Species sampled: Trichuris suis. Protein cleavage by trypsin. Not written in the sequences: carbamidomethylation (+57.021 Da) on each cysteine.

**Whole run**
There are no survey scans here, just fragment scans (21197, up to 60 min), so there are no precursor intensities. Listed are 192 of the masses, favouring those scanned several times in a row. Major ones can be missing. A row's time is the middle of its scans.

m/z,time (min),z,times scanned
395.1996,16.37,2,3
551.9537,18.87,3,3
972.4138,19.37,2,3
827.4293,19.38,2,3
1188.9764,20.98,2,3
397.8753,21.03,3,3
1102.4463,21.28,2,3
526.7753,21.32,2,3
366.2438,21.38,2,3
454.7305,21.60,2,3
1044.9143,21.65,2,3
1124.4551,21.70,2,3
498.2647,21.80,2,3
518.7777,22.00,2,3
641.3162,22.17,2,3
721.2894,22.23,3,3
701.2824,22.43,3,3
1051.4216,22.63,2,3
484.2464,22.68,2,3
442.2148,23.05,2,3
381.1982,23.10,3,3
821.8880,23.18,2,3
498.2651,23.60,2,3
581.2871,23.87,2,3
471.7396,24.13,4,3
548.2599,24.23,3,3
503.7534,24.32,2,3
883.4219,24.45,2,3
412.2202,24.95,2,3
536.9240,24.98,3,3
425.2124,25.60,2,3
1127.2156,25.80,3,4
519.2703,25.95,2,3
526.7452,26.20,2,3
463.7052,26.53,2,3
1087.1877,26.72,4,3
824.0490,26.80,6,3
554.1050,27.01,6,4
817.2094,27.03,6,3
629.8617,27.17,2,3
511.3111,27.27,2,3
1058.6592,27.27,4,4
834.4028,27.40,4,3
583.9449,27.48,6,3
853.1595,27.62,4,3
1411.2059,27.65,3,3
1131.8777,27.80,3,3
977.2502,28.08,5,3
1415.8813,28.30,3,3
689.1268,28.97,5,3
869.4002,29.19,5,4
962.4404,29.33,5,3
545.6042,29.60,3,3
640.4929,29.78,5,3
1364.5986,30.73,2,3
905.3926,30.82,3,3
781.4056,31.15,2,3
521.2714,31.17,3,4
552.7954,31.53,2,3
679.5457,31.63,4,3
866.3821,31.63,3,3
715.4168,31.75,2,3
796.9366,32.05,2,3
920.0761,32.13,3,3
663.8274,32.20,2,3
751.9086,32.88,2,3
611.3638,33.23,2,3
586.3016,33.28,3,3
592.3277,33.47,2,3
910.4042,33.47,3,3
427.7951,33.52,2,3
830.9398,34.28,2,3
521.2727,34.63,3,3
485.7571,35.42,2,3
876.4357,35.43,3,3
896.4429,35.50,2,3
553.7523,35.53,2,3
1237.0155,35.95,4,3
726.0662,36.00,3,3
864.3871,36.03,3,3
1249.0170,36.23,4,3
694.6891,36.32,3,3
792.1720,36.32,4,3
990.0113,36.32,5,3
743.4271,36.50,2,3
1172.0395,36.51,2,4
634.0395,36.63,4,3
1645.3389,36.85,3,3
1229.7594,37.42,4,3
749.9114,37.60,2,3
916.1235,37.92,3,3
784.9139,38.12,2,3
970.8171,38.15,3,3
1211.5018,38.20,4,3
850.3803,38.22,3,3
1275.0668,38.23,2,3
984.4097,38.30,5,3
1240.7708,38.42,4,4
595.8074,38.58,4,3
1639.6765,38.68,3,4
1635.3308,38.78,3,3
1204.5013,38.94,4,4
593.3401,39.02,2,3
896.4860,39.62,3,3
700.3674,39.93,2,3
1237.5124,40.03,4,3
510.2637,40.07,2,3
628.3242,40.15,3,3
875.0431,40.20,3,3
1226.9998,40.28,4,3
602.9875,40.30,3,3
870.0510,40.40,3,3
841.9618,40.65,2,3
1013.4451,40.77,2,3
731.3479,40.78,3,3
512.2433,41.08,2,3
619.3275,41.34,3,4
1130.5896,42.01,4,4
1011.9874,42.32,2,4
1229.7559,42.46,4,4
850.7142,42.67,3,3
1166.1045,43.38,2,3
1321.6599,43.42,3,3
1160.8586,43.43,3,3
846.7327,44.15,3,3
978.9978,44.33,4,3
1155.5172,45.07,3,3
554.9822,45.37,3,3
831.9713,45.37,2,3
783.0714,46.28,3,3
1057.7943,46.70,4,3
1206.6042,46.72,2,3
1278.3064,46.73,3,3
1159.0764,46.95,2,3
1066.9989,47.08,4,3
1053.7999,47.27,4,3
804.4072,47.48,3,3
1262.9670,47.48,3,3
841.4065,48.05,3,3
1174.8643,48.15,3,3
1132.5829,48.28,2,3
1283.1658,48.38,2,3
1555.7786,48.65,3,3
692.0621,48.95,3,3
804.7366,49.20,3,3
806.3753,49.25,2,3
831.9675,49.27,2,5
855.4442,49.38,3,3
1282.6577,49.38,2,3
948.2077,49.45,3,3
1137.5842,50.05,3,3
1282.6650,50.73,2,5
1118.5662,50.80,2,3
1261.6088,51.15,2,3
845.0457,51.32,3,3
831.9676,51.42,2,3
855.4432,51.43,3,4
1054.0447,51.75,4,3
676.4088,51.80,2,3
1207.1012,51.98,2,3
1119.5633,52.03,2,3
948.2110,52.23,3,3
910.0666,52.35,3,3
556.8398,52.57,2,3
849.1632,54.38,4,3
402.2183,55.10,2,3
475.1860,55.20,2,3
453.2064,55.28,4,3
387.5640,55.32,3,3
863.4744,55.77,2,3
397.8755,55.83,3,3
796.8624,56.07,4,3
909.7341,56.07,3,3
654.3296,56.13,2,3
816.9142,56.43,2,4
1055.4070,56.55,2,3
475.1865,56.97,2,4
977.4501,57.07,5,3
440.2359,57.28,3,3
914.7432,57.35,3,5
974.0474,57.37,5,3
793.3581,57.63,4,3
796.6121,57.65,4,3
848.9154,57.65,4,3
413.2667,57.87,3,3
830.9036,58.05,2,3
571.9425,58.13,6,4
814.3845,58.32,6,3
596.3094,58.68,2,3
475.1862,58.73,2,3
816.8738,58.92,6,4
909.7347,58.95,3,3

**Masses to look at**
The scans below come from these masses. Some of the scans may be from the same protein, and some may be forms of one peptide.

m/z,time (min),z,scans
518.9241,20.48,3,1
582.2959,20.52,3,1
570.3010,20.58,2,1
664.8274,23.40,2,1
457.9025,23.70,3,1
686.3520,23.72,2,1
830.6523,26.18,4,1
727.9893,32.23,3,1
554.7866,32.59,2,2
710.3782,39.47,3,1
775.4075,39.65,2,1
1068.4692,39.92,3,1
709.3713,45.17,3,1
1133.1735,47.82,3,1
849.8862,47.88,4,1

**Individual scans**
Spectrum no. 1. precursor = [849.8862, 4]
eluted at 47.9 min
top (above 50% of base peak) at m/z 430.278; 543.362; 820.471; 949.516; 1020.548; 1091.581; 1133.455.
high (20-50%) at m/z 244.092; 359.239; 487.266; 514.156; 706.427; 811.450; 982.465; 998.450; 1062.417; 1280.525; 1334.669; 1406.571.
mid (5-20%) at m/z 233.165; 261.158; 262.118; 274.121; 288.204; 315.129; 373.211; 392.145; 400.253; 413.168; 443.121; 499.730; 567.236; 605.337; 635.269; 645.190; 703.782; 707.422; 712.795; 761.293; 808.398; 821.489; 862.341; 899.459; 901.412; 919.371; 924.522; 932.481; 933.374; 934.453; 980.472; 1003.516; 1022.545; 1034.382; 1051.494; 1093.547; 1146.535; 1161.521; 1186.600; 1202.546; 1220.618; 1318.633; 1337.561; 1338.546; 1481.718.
Suggested sequence: VDYMDHTAEAFGSVEDFFNEAAENYLAALR via the M+1 peak (high, 99%)
Annotated peaks:
288.20  y2 +LR
359.24  y3 +A
430.28  y4 +A
543.36  y5 +L
706.43  y6 +Y
820.47  y7 +N
949.52  y8 +E
1020.55  y9 +A
1091.58  y10 +A
1220.62  y11 +E
1334.67  y12 +N
1481.72  y13 +F
761.29  b6
862.34  b7 +T
933.37  b8 +A
1062.42  b9 +E
1133.46  b10 +A
567.24  b10++
1280.53  b11 +F
1337.56  b12 +G
712.80  b13++ +S
932.48  y8-NH3
1003.52  y9-NH3
1406.57  b13-H2O
703.78  b13-H2O++
244.09  internal NE
262.12  internal FN
315.13  internal NEA
392.15  internal EDF

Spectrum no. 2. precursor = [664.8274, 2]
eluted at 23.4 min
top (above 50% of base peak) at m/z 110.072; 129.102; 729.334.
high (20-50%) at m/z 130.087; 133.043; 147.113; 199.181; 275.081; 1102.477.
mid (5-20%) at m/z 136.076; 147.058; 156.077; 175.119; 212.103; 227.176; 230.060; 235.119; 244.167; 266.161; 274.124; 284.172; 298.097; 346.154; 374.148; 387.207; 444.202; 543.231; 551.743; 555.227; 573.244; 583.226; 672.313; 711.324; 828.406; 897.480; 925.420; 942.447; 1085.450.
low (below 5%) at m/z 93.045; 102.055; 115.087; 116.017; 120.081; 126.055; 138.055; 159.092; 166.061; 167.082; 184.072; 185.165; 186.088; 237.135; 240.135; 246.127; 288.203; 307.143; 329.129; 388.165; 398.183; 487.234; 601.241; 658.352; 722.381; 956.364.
Suggested sequence: LLCNVGVECHK (high, 99%)
Annotated peaks:
147.11  y1 +K
284.17  y2 +H
444.20  y3 +C
573.24  y4 +E
672.31  y5 +V
729.33  y6 +G
828.41  y7 +V
942.45  y8 +N
1102.48  y9 +C
551.74  y9++
227.18  b2 +LL
387.21  b3 +C
129.10  y1-H2O
130.09  y1-NH3
266.16  y2-H2O
711.32  y6-H2O
925.42  y8-NH3
1085.45  y9-NH3
543.23  y9-NH3++
199.18  a2
246.13  internal LC-CO
274.12  internal LC
275.08  internal CN
298.10  internal CH
374.15  internal CNV
388.17  internal LCN
487.23  internal LCNV
102.06  imm E
110.07  imm H
133.04  imm C(cam)

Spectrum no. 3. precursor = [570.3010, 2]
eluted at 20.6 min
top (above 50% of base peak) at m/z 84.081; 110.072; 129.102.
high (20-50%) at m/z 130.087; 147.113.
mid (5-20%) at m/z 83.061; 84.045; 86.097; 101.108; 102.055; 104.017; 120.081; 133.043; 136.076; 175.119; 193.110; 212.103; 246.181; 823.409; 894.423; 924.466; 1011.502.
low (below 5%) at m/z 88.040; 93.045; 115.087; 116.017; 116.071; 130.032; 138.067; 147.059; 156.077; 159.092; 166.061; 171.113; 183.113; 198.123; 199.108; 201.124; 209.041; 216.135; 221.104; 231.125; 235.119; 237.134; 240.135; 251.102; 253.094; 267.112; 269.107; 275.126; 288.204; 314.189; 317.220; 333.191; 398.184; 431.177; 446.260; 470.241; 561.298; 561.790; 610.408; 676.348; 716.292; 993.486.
Suggested sequence: KSTFTEEAVK (high, 99%)
Annotated peaks:
147.11  y1 +K
246.18  y2 +V
317.22  y3 +A
446.26  y4 +E
676.35  y6 +TE
823.41  y7 +F
924.47  y8 +T
1011.50  y9 +S
216.14  b2 +KS
894.42  b8
993.49  b9 +V
129.10  y1-H2O
130.09  y1-NH3
198.12  b2-H2O
199.11  b2-NH3
101.11  a1
561.30  precursor-H2O++
561.79  precursor-NH3++
431.18  internal TEEA
84.05  imm E-H2O
84.08  imm K-NH3
102.06  imm E
120.08  imm F

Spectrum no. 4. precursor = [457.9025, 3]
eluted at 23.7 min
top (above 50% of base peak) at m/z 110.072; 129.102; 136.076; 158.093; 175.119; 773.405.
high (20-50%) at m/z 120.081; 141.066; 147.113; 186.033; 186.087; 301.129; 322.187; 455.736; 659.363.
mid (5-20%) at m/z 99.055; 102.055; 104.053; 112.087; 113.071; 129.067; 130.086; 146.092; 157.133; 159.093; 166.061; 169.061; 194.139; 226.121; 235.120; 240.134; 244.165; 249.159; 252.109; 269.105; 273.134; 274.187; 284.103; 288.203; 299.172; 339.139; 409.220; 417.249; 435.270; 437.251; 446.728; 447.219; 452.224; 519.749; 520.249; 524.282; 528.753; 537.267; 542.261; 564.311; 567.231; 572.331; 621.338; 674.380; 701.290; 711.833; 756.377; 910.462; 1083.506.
Suggested sequence: NAIYHNSHLFR (high, 99%)
Annotated peaks:
175.12  y1 +R
322.19  y2 +F
435.27  y3 +L
572.33  y4 +H
659.36  y5 +S
773.41  y6 +N
910.46  y7 +H
455.74  y7++
537.27  y8++ +Y
186.09  b2 +NA
299.17  b3 +I
756.38  y6-NH3
446.73  y7-H2O++
447.22  y7-NH3++
528.75  y8-NH3++
169.06  b2-NH3
158.09  a2
452.22  precursor-NH3+++
252.11  internal HN
273.13  internal YH-CO
301.13  internal YH
339.14  internal HNS
110.07  imm H
112.09  imm R-NH3
120.08  imm F
136.08  imm Y

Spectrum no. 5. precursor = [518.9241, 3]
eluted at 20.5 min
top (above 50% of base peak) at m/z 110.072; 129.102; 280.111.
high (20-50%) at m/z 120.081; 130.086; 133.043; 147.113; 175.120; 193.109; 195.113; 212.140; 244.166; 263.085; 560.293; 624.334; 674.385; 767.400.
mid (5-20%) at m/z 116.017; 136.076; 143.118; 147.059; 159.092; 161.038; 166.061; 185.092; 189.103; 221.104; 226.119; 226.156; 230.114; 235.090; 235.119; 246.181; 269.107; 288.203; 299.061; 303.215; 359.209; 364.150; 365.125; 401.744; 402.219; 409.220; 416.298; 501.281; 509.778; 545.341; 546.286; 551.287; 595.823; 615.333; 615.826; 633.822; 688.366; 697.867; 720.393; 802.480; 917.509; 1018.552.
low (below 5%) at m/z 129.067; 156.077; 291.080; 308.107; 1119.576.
Suggested sequence: CFGATTDKEEIRK (high, 99%)
Annotated peaks:
147.11  y1 +K
303.22  y2 +R
416.30  y3 +I
545.34  y4 +E
674.39  y5 +E
802.48  y6 +K
401.74  y6++
917.51  y7 +D
1018.55  y8 +T
509.78  y8++
595.82  y10++ +AT
624.33  y11++ +G
697.87  y12++ +F
308.11  b2 +CF
365.13  b3 +G
129.10  y1-H2O
130.09  y1-NH3
615.33  y11-H2O++
615.83  y11-NH3++
133.04  a1
280.11  a2
230.11  internal GAT
120.08  imm F

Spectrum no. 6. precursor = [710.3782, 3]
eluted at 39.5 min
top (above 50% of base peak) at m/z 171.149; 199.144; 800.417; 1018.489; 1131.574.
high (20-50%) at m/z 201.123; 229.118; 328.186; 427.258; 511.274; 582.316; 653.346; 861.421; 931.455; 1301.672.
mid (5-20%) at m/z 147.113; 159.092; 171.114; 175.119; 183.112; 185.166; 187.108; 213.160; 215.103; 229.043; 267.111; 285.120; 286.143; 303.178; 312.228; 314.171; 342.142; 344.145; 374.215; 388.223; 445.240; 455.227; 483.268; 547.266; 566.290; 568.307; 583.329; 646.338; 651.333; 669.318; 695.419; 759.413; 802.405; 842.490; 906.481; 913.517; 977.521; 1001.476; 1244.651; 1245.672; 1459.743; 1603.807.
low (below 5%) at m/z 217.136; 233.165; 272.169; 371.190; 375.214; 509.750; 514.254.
Suggested sequence: VVLDVGSGTGILSMFAAHAGAR (high, 99%)
Annotated peaks:
175.12  y1 +R
303.18  y3 +GA
374.22  y4 +A
511.27  y5 +H
582.32  y6 +A
653.35  y7 +A
800.42  y8 +F
931.46  y9 +M
1018.49  y10 +S
509.75  y10++
1131.57  y11 +L
566.29  y11++
1244.65  y12 +I
1301.67  y13 +G
1459.74  y15 +GT
1603.81  y17 +GS
802.41  y17++
199.14  b2 +VV
312.23  b3 +L
427.26  b4 +D
1001.48  y10-NH3
171.15  a2
171.11  internal GI
183.11  internal LS-H2O
185.17  internal VL-CO
187.11  internal DV-CO
201.12  internal LS
213.16  internal VL
215.10  internal DV
229.12  internal LD
328.19  internal VLD

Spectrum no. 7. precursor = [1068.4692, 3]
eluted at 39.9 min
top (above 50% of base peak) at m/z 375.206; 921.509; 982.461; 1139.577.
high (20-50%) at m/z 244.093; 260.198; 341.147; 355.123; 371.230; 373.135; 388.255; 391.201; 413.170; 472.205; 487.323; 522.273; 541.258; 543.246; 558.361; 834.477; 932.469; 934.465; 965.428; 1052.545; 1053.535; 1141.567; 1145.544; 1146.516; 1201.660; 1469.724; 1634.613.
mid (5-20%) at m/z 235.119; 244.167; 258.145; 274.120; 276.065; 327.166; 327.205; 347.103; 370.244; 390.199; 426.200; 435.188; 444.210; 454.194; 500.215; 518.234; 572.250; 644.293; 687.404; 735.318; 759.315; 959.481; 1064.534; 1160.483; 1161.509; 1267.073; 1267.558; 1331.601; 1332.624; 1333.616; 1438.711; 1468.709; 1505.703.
Suggested sequence: EGDAVATDSANEDEDDVTDISMSFEAVQIK via the M+2 peak (fairly high, 90%); EGDAVATDSAN(+0.98)EDEDDVTDISMSFEAVQIK via the M+1 peak (very low, 10%)
Deamidation and a 13C precursor both add about 1 Da.
Annotated peaks (top candidate):
260.20  y2 +IK
388.26  y3 +Q
487.32  y4 +V
244.17  y4++
558.36  y5 +A
687.40  y6 +E
834.48  y7 +F
921.51  y8 +S
1052.55  y9 +M
1139.58  y10 +S
373.14  b4
472.21  b5 +V
543.25  b6 +A
644.29  b7 +T
759.32  b8 +D
1160.48  b12
1634.61  b16
370.24  y3-H2O
371.23  y3-NH3
355.12  b4-H2O
454.19  b5-H2O
444.21  a5
244.09  internal GDA
435.19  internal SFEA

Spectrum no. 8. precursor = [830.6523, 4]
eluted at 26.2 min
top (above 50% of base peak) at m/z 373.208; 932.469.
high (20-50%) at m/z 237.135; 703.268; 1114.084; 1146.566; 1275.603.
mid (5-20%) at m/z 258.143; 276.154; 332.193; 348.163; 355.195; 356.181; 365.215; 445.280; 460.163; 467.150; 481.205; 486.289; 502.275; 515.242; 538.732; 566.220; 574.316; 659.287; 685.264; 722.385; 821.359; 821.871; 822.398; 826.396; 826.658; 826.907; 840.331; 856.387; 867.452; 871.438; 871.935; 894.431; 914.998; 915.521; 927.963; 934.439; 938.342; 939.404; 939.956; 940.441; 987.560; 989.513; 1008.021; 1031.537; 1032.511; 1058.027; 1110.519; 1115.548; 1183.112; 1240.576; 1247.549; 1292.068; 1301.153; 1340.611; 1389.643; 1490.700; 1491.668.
Suggested sequence: unassigned

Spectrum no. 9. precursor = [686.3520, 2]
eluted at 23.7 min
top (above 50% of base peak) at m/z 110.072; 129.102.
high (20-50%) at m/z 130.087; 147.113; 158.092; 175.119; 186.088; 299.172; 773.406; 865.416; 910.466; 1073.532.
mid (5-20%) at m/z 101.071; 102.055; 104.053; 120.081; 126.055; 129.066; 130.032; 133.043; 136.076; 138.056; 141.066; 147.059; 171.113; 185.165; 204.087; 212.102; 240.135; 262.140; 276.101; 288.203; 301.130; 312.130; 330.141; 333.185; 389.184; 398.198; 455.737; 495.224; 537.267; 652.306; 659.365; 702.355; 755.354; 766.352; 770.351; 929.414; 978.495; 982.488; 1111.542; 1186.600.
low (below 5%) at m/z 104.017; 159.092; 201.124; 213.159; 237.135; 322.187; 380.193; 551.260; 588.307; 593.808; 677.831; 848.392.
The same neutral mass as scan 4, at another charge and at about the same time. The peaks in common include that scan's b3, y1, y2, y5, y6, y7, y7++ and y8++.
Suggested sequence: NAIYHNSHLFR (high, 99%)
Annotated peaks:
175.12  y1 +R
322.19  y2 +F
659.37  y5 +SHL
773.41  y6 +N
910.47  y7 +H
455.74  y7++
1073.53  y8 +Y
537.27  y8++
1186.60  y9 +I
593.81  y9++
186.09  b2 +NA
299.17  b3 +I
158.09  a2
677.83  precursor-NH3++
301.13  internal YH
110.07  imm H
120.08  imm F
136.08  imm Y

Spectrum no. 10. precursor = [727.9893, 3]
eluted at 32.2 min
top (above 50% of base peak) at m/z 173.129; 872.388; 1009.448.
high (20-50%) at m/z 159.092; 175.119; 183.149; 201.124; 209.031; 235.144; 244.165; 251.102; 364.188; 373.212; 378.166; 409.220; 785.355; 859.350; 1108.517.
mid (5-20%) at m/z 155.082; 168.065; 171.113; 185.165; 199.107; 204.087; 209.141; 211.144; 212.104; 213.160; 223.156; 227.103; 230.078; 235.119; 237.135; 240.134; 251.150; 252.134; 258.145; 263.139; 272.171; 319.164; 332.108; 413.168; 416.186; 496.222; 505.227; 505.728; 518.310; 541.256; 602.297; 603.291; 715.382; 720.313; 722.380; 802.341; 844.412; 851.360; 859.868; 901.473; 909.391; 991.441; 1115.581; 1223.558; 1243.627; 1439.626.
Suggested sequence: SLYVDYSEDVHSGGFDAYR via the M+2 peak (high, 99%)
Annotated peaks:
175.12  y1 +R
409.22  y3 +AY
785.36  y7
872.39  y8 +S
1009.45  y9 +H
505.23  y9++
1108.52  y10 +V
1223.56  y11 +D
1439.63  y13 +SE
720.31  y13++
859.35  y15++ +DY
201.12  b2 +SL
364.19  b3 +Y
991.44  y9-H2O
496.22  y9-H2O++
173.13  a2
209.14  internal VH-CO
235.14  internal YV-CO
237.14  internal VH
251.10  internal YS
263.14  internal YV
332.11  internal SED
378.17  internal YVD
505.73  y9++ isotope

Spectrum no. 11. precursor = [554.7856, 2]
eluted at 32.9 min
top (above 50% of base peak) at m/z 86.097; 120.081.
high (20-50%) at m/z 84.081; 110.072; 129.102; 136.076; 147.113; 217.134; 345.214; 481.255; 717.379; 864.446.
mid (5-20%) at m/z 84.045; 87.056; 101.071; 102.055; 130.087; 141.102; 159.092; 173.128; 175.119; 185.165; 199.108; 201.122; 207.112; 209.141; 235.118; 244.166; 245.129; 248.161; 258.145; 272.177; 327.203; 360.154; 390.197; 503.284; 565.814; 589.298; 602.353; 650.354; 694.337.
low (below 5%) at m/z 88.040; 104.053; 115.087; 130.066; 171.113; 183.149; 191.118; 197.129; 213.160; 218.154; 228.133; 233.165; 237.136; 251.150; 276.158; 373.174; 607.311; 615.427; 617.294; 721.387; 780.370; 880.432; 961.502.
Suggested sequence: FPFDSGLPTK (high, 99%)
Annotated peaks:
147.11  y1 +K
248.16  y2 +T
345.21  y3 +P
602.35  y6 +SGL
717.38  y7 +D
864.45  y8 +F
961.50  y9 +P
481.26  y9++
245.13  b2 +FP
129.10  y1-H2O
130.09  y1-NH3
327.20  y3-H2O
217.13  a2
171.11  internal GL
199.11  internal PT
258.15  internal SGL
360.15  internal PFD
373.17  internal DSGL
617.29  internal PFDSGL
84.08  imm K-NH3
86.10  imm L/I
88.04  imm D
120.08  imm F

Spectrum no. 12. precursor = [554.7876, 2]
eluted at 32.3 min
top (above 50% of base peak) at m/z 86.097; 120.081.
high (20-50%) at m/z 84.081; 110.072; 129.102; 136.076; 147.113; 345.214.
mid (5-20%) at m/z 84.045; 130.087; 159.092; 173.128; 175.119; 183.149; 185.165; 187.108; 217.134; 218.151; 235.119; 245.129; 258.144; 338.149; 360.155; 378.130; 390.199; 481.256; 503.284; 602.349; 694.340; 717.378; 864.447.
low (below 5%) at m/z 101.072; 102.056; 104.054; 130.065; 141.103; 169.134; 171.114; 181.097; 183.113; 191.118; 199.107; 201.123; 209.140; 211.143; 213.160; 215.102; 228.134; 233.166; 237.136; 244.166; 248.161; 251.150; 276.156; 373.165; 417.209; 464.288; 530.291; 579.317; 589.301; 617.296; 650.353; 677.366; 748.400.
Same precursor as scan 11. Recurring here: scan 11's b2, y1, y2, y3, y6, y7, y8 and y9++.
Suggested sequence: FPFDSGLPTK (high, 99%)
Annotated peaks:
147.11  y1 +K
248.16  y2 +T
345.21  y3 +P
602.35  y6 +SGL
717.38  y7 +D
864.45  y8 +F
481.26  y9++ +P
245.13  b2 +FP
129.10  y1-H2O
130.09  y1-NH3
217.13  a2
171.11  internal GL
181.10  internal PT-H2O
183.15  internal LP-CO
199.11  internal PT
211.14  internal LP
258.14  internal SGL
360.16  internal PFD
617.30  internal PFDSGL
84.08  imm K-NH3
86.10  imm L/I
120.08  imm F

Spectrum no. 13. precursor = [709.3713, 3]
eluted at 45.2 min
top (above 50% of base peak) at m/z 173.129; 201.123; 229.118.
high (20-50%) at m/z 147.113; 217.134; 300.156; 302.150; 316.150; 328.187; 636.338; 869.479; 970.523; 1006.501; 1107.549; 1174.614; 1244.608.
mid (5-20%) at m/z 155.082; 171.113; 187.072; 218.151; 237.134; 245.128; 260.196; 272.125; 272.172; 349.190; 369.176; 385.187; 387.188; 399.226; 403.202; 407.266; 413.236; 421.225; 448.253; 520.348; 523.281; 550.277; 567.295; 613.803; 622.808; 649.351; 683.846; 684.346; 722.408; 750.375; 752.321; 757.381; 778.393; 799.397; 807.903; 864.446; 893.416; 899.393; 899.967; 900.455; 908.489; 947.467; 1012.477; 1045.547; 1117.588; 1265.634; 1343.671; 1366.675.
Suggested sequence: SIDALLFTGYHDIIFAMAK (high, 99%)
Annotated peaks:
147.11  y1 +K
218.15  y2 +A
349.19  y3 +M
567.30  y5 +FA
908.49  y8 +DII
1045.55  y9 +H
523.28  y9++
1265.63  y11 +GY
1366.68  y12 +T
683.85  y12++
757.38  y13++ +F
201.12  b2 +SI
316.15  b3 +D
387.19  b4 +A
403.20  y4-NH3
550.28  y5-NH3
369.18  b4-H2O
173.13  a2
300.16  internal IDA
684.35  y12++ isotope

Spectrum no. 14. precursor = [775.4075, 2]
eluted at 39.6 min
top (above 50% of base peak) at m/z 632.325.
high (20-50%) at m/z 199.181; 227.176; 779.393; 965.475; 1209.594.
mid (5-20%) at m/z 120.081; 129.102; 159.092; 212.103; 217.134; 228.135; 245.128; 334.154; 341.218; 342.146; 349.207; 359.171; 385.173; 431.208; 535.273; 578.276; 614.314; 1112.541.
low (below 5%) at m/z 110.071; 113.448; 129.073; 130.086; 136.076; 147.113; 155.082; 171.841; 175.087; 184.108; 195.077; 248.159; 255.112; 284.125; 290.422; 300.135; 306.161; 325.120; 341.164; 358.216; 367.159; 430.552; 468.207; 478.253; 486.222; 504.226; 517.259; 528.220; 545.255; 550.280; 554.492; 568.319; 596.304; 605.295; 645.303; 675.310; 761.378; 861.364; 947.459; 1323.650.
Suggested sequence: ILNPFWFPGETTK (high, 99%)
Annotated peaks:
147.11  y1 +K
248.16  y2 +T
349.21  y3 +T
478.25  y4 +E
535.27  y5 +G
632.33  y6 +P
779.39  y7 +F
965.48  y8 +W
1112.54  y9 +F
1209.59  y10 +P
605.30  y10++
1323.65  y11 +N
227.18  b2 +IL
341.22  b3 +N
129.10  y1-H2O
130.09  y1-NH3
517.26  y5-H2O
614.31  y6-H2O
761.38  y7-H2O
947.46  y8-H2O
596.30  y10-H2O++
568.32  b5-NH3
199.18  a2
155.08  internal PG
184.11  internal NP-CO
212.10  internal NP
217.13  internal PF-CO
228.14  internal LN
245.13  internal PF
284.13  internal PGE
306.16  internal FW-CO
334.15  internal FW
359.17  internal NPF
385.17  internal PGET
431.21  internal PFW
486.22  internal PGETT
578.28  internal PFWF
120.08  imm F
159.09  imm W

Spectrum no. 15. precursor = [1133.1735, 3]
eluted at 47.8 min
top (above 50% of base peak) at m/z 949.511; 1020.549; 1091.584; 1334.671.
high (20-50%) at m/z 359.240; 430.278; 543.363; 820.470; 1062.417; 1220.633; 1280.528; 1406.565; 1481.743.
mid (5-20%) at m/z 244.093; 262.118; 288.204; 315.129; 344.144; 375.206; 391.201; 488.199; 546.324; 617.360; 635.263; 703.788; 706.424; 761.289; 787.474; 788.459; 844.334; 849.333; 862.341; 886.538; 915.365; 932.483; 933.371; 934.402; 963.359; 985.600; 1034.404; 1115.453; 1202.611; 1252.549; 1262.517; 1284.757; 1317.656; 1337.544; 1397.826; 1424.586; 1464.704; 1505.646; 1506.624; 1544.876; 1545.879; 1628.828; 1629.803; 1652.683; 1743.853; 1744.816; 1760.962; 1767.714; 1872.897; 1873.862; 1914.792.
Suggested sequence: VDYMDHTAEAFGSVEDFFNEAAENYLAALR via the M+2 peak (high, 99%)
Annotated peaks:
288.20  y2 +LR
359.24  y3 +A
430.28  y4 +A
543.36  y5 +L
706.42  y6 +Y
820.47  y7 +N
949.51  y8 +E
1020.55  y9 +A
1091.58  y10 +A
1220.63  y11 +E
1334.67  y12 +N
1481.74  y13 +F
1628.83  y14 +F
1743.85  y15 +D
1872.90  y16 +E
761.29  b6
862.34  b7 +T
933.37  b8 +A
1062.42  b9 +E
1280.53  b11 +AF
1337.54  b12 +G
1424.59  b13 +S
1652.68  b15 +VE
1767.71  b16 +D
1914.79  b17 +F
932.48  y8-NH3
1202.61  y11-H2O
1317.66  y12-NH3
1464.70  y13-NH3
844.33  b7-H2O
915.37  b8-H2O
1115.45  b10-H2O
1262.52  b11-H2O
1406.57  b13-H2O
703.79  b13-H2O++
1505.65  b14-H2O
244.09  internal NE
262.12  internal FN
315.13  internal NEA
344.14  internal VED
391.20  internal NYL

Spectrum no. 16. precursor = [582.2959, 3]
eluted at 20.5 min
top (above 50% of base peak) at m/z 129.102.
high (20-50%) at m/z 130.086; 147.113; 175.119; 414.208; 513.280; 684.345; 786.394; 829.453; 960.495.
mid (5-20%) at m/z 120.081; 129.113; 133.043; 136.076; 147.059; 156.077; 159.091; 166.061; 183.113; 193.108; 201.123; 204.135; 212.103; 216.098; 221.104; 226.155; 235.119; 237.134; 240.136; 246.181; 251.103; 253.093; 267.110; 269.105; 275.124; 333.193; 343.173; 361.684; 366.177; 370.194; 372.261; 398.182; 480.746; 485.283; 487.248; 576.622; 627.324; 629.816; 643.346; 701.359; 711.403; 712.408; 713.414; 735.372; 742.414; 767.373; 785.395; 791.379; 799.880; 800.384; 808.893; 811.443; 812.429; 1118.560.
Suggested sequence: RGEAVNGTMSVRPNEK (high, 99%)
Annotated peaks:
147.11  y1 +K
487.25  y4 +PNE
643.35  y5 +R
742.41  y6 +V
829.45  y7 +S
960.50  y8 +M
480.75  y8++
1118.56  y10 +GT
343.17  b3 +RGE
414.21  b4 +A
513.28  b5 +V
627.32  b6 +N
684.35  b7 +G
785.40  b8 +T
629.82  b12++
735.37  b14++ +PN
799.88  b15++ +E
129.10  y1-H2O
130.09  y1-NH3
235.12  y4-H2O++
811.44  y7-H2O
812.43  y7-NH3
767.37  b8-H2O
791.38  b15-NH3++
129.11  a1
485.28  a5
576.62  precursor-NH3+++
212.10  internal PN
800.38  b15++ isotope

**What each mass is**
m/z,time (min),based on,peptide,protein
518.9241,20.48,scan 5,CFGATTDKEEIRK,Uncharacterized protein (A0A085NS14)
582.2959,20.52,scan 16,RGEAVNGTMSVRPNEK,Protein arginine N-methyltransferase domain-containing protein (A0A085LYC4)
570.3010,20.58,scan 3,KSTFTEEAVK,Uncharacterized protein (A0A085NS14)
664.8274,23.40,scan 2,LLCNVGVECHK,Uncharacterized protein (A0A085NS14)
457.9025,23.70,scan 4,NAIYHNSHLFR,Protein arginine N-methyltransferase domain-containing protein (A0A085LYC4)
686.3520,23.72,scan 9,NAIYHNSHLFR,Protein arginine N-methyltransferase domain-containing protein (A0A085LYC4)
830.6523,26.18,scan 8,not assigned,-
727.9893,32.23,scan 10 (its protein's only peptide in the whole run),SLYVDYSEDVHSGGFDAYR via the M+2 peak,Uncharacterized protein (A0A085LY80) (rests on one peptide)
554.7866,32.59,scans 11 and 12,FPFDSGLPTK,Uncharacterized protein (A0A085NS14)
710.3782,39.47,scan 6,VVLDVGSGTGILSMFAAHAGAR,Protein arginine N-methyltransferase domain-containing protein (A0A085LYC4)
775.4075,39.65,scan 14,ILNPFWFPGETTK,Uncharacterized protein (A0A085NS14)
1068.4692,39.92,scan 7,EGDAVATDSANEDEDDVTDISMSFEAVQIK via the M+2 peak,Uncharacterized protein (A0A085NS14)
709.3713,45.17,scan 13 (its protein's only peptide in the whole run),SIDALLFTGYHDIIFAMAK,Uncharacterized protein (A0A085LY80) (rests on one peptide)
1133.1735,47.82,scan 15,VDYMDHTAEAFGSVEDFFNEAAENYLAALR via the M+2 peak,Uncharacterized protein (A0A085NS14)
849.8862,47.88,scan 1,VDYMDHTAEAFGSVEDFFNEAAENYLAALR via the M+1 peak,Uncharacterized protein (A0A085NS14)

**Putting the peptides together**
- Scans 1, 2, 3, 5, 7, 11, 12, 14 and 15: 7 peptides of Uncharacterized protein (M513_01326, A0A085NS14). These scans cover residues 78-87, 99-128, 130-142, 176-215, 256-266 and 305-317 of its 344 residues.
- Scans 4, 6, 9 and 16: 3 peptides of Protein arginine N-methyltransferase domain-containing protein (M513_09184, A0A085LYC4). These scans cover residues 85-95, 98-119 and 373-388 of its 417 residues.
- Scans 10 and 13: 2 peptides of Uncharacterized protein (M513_09140, A0A085LY80). These scans cover residues 590-608 and 700-718 of its 919 residues.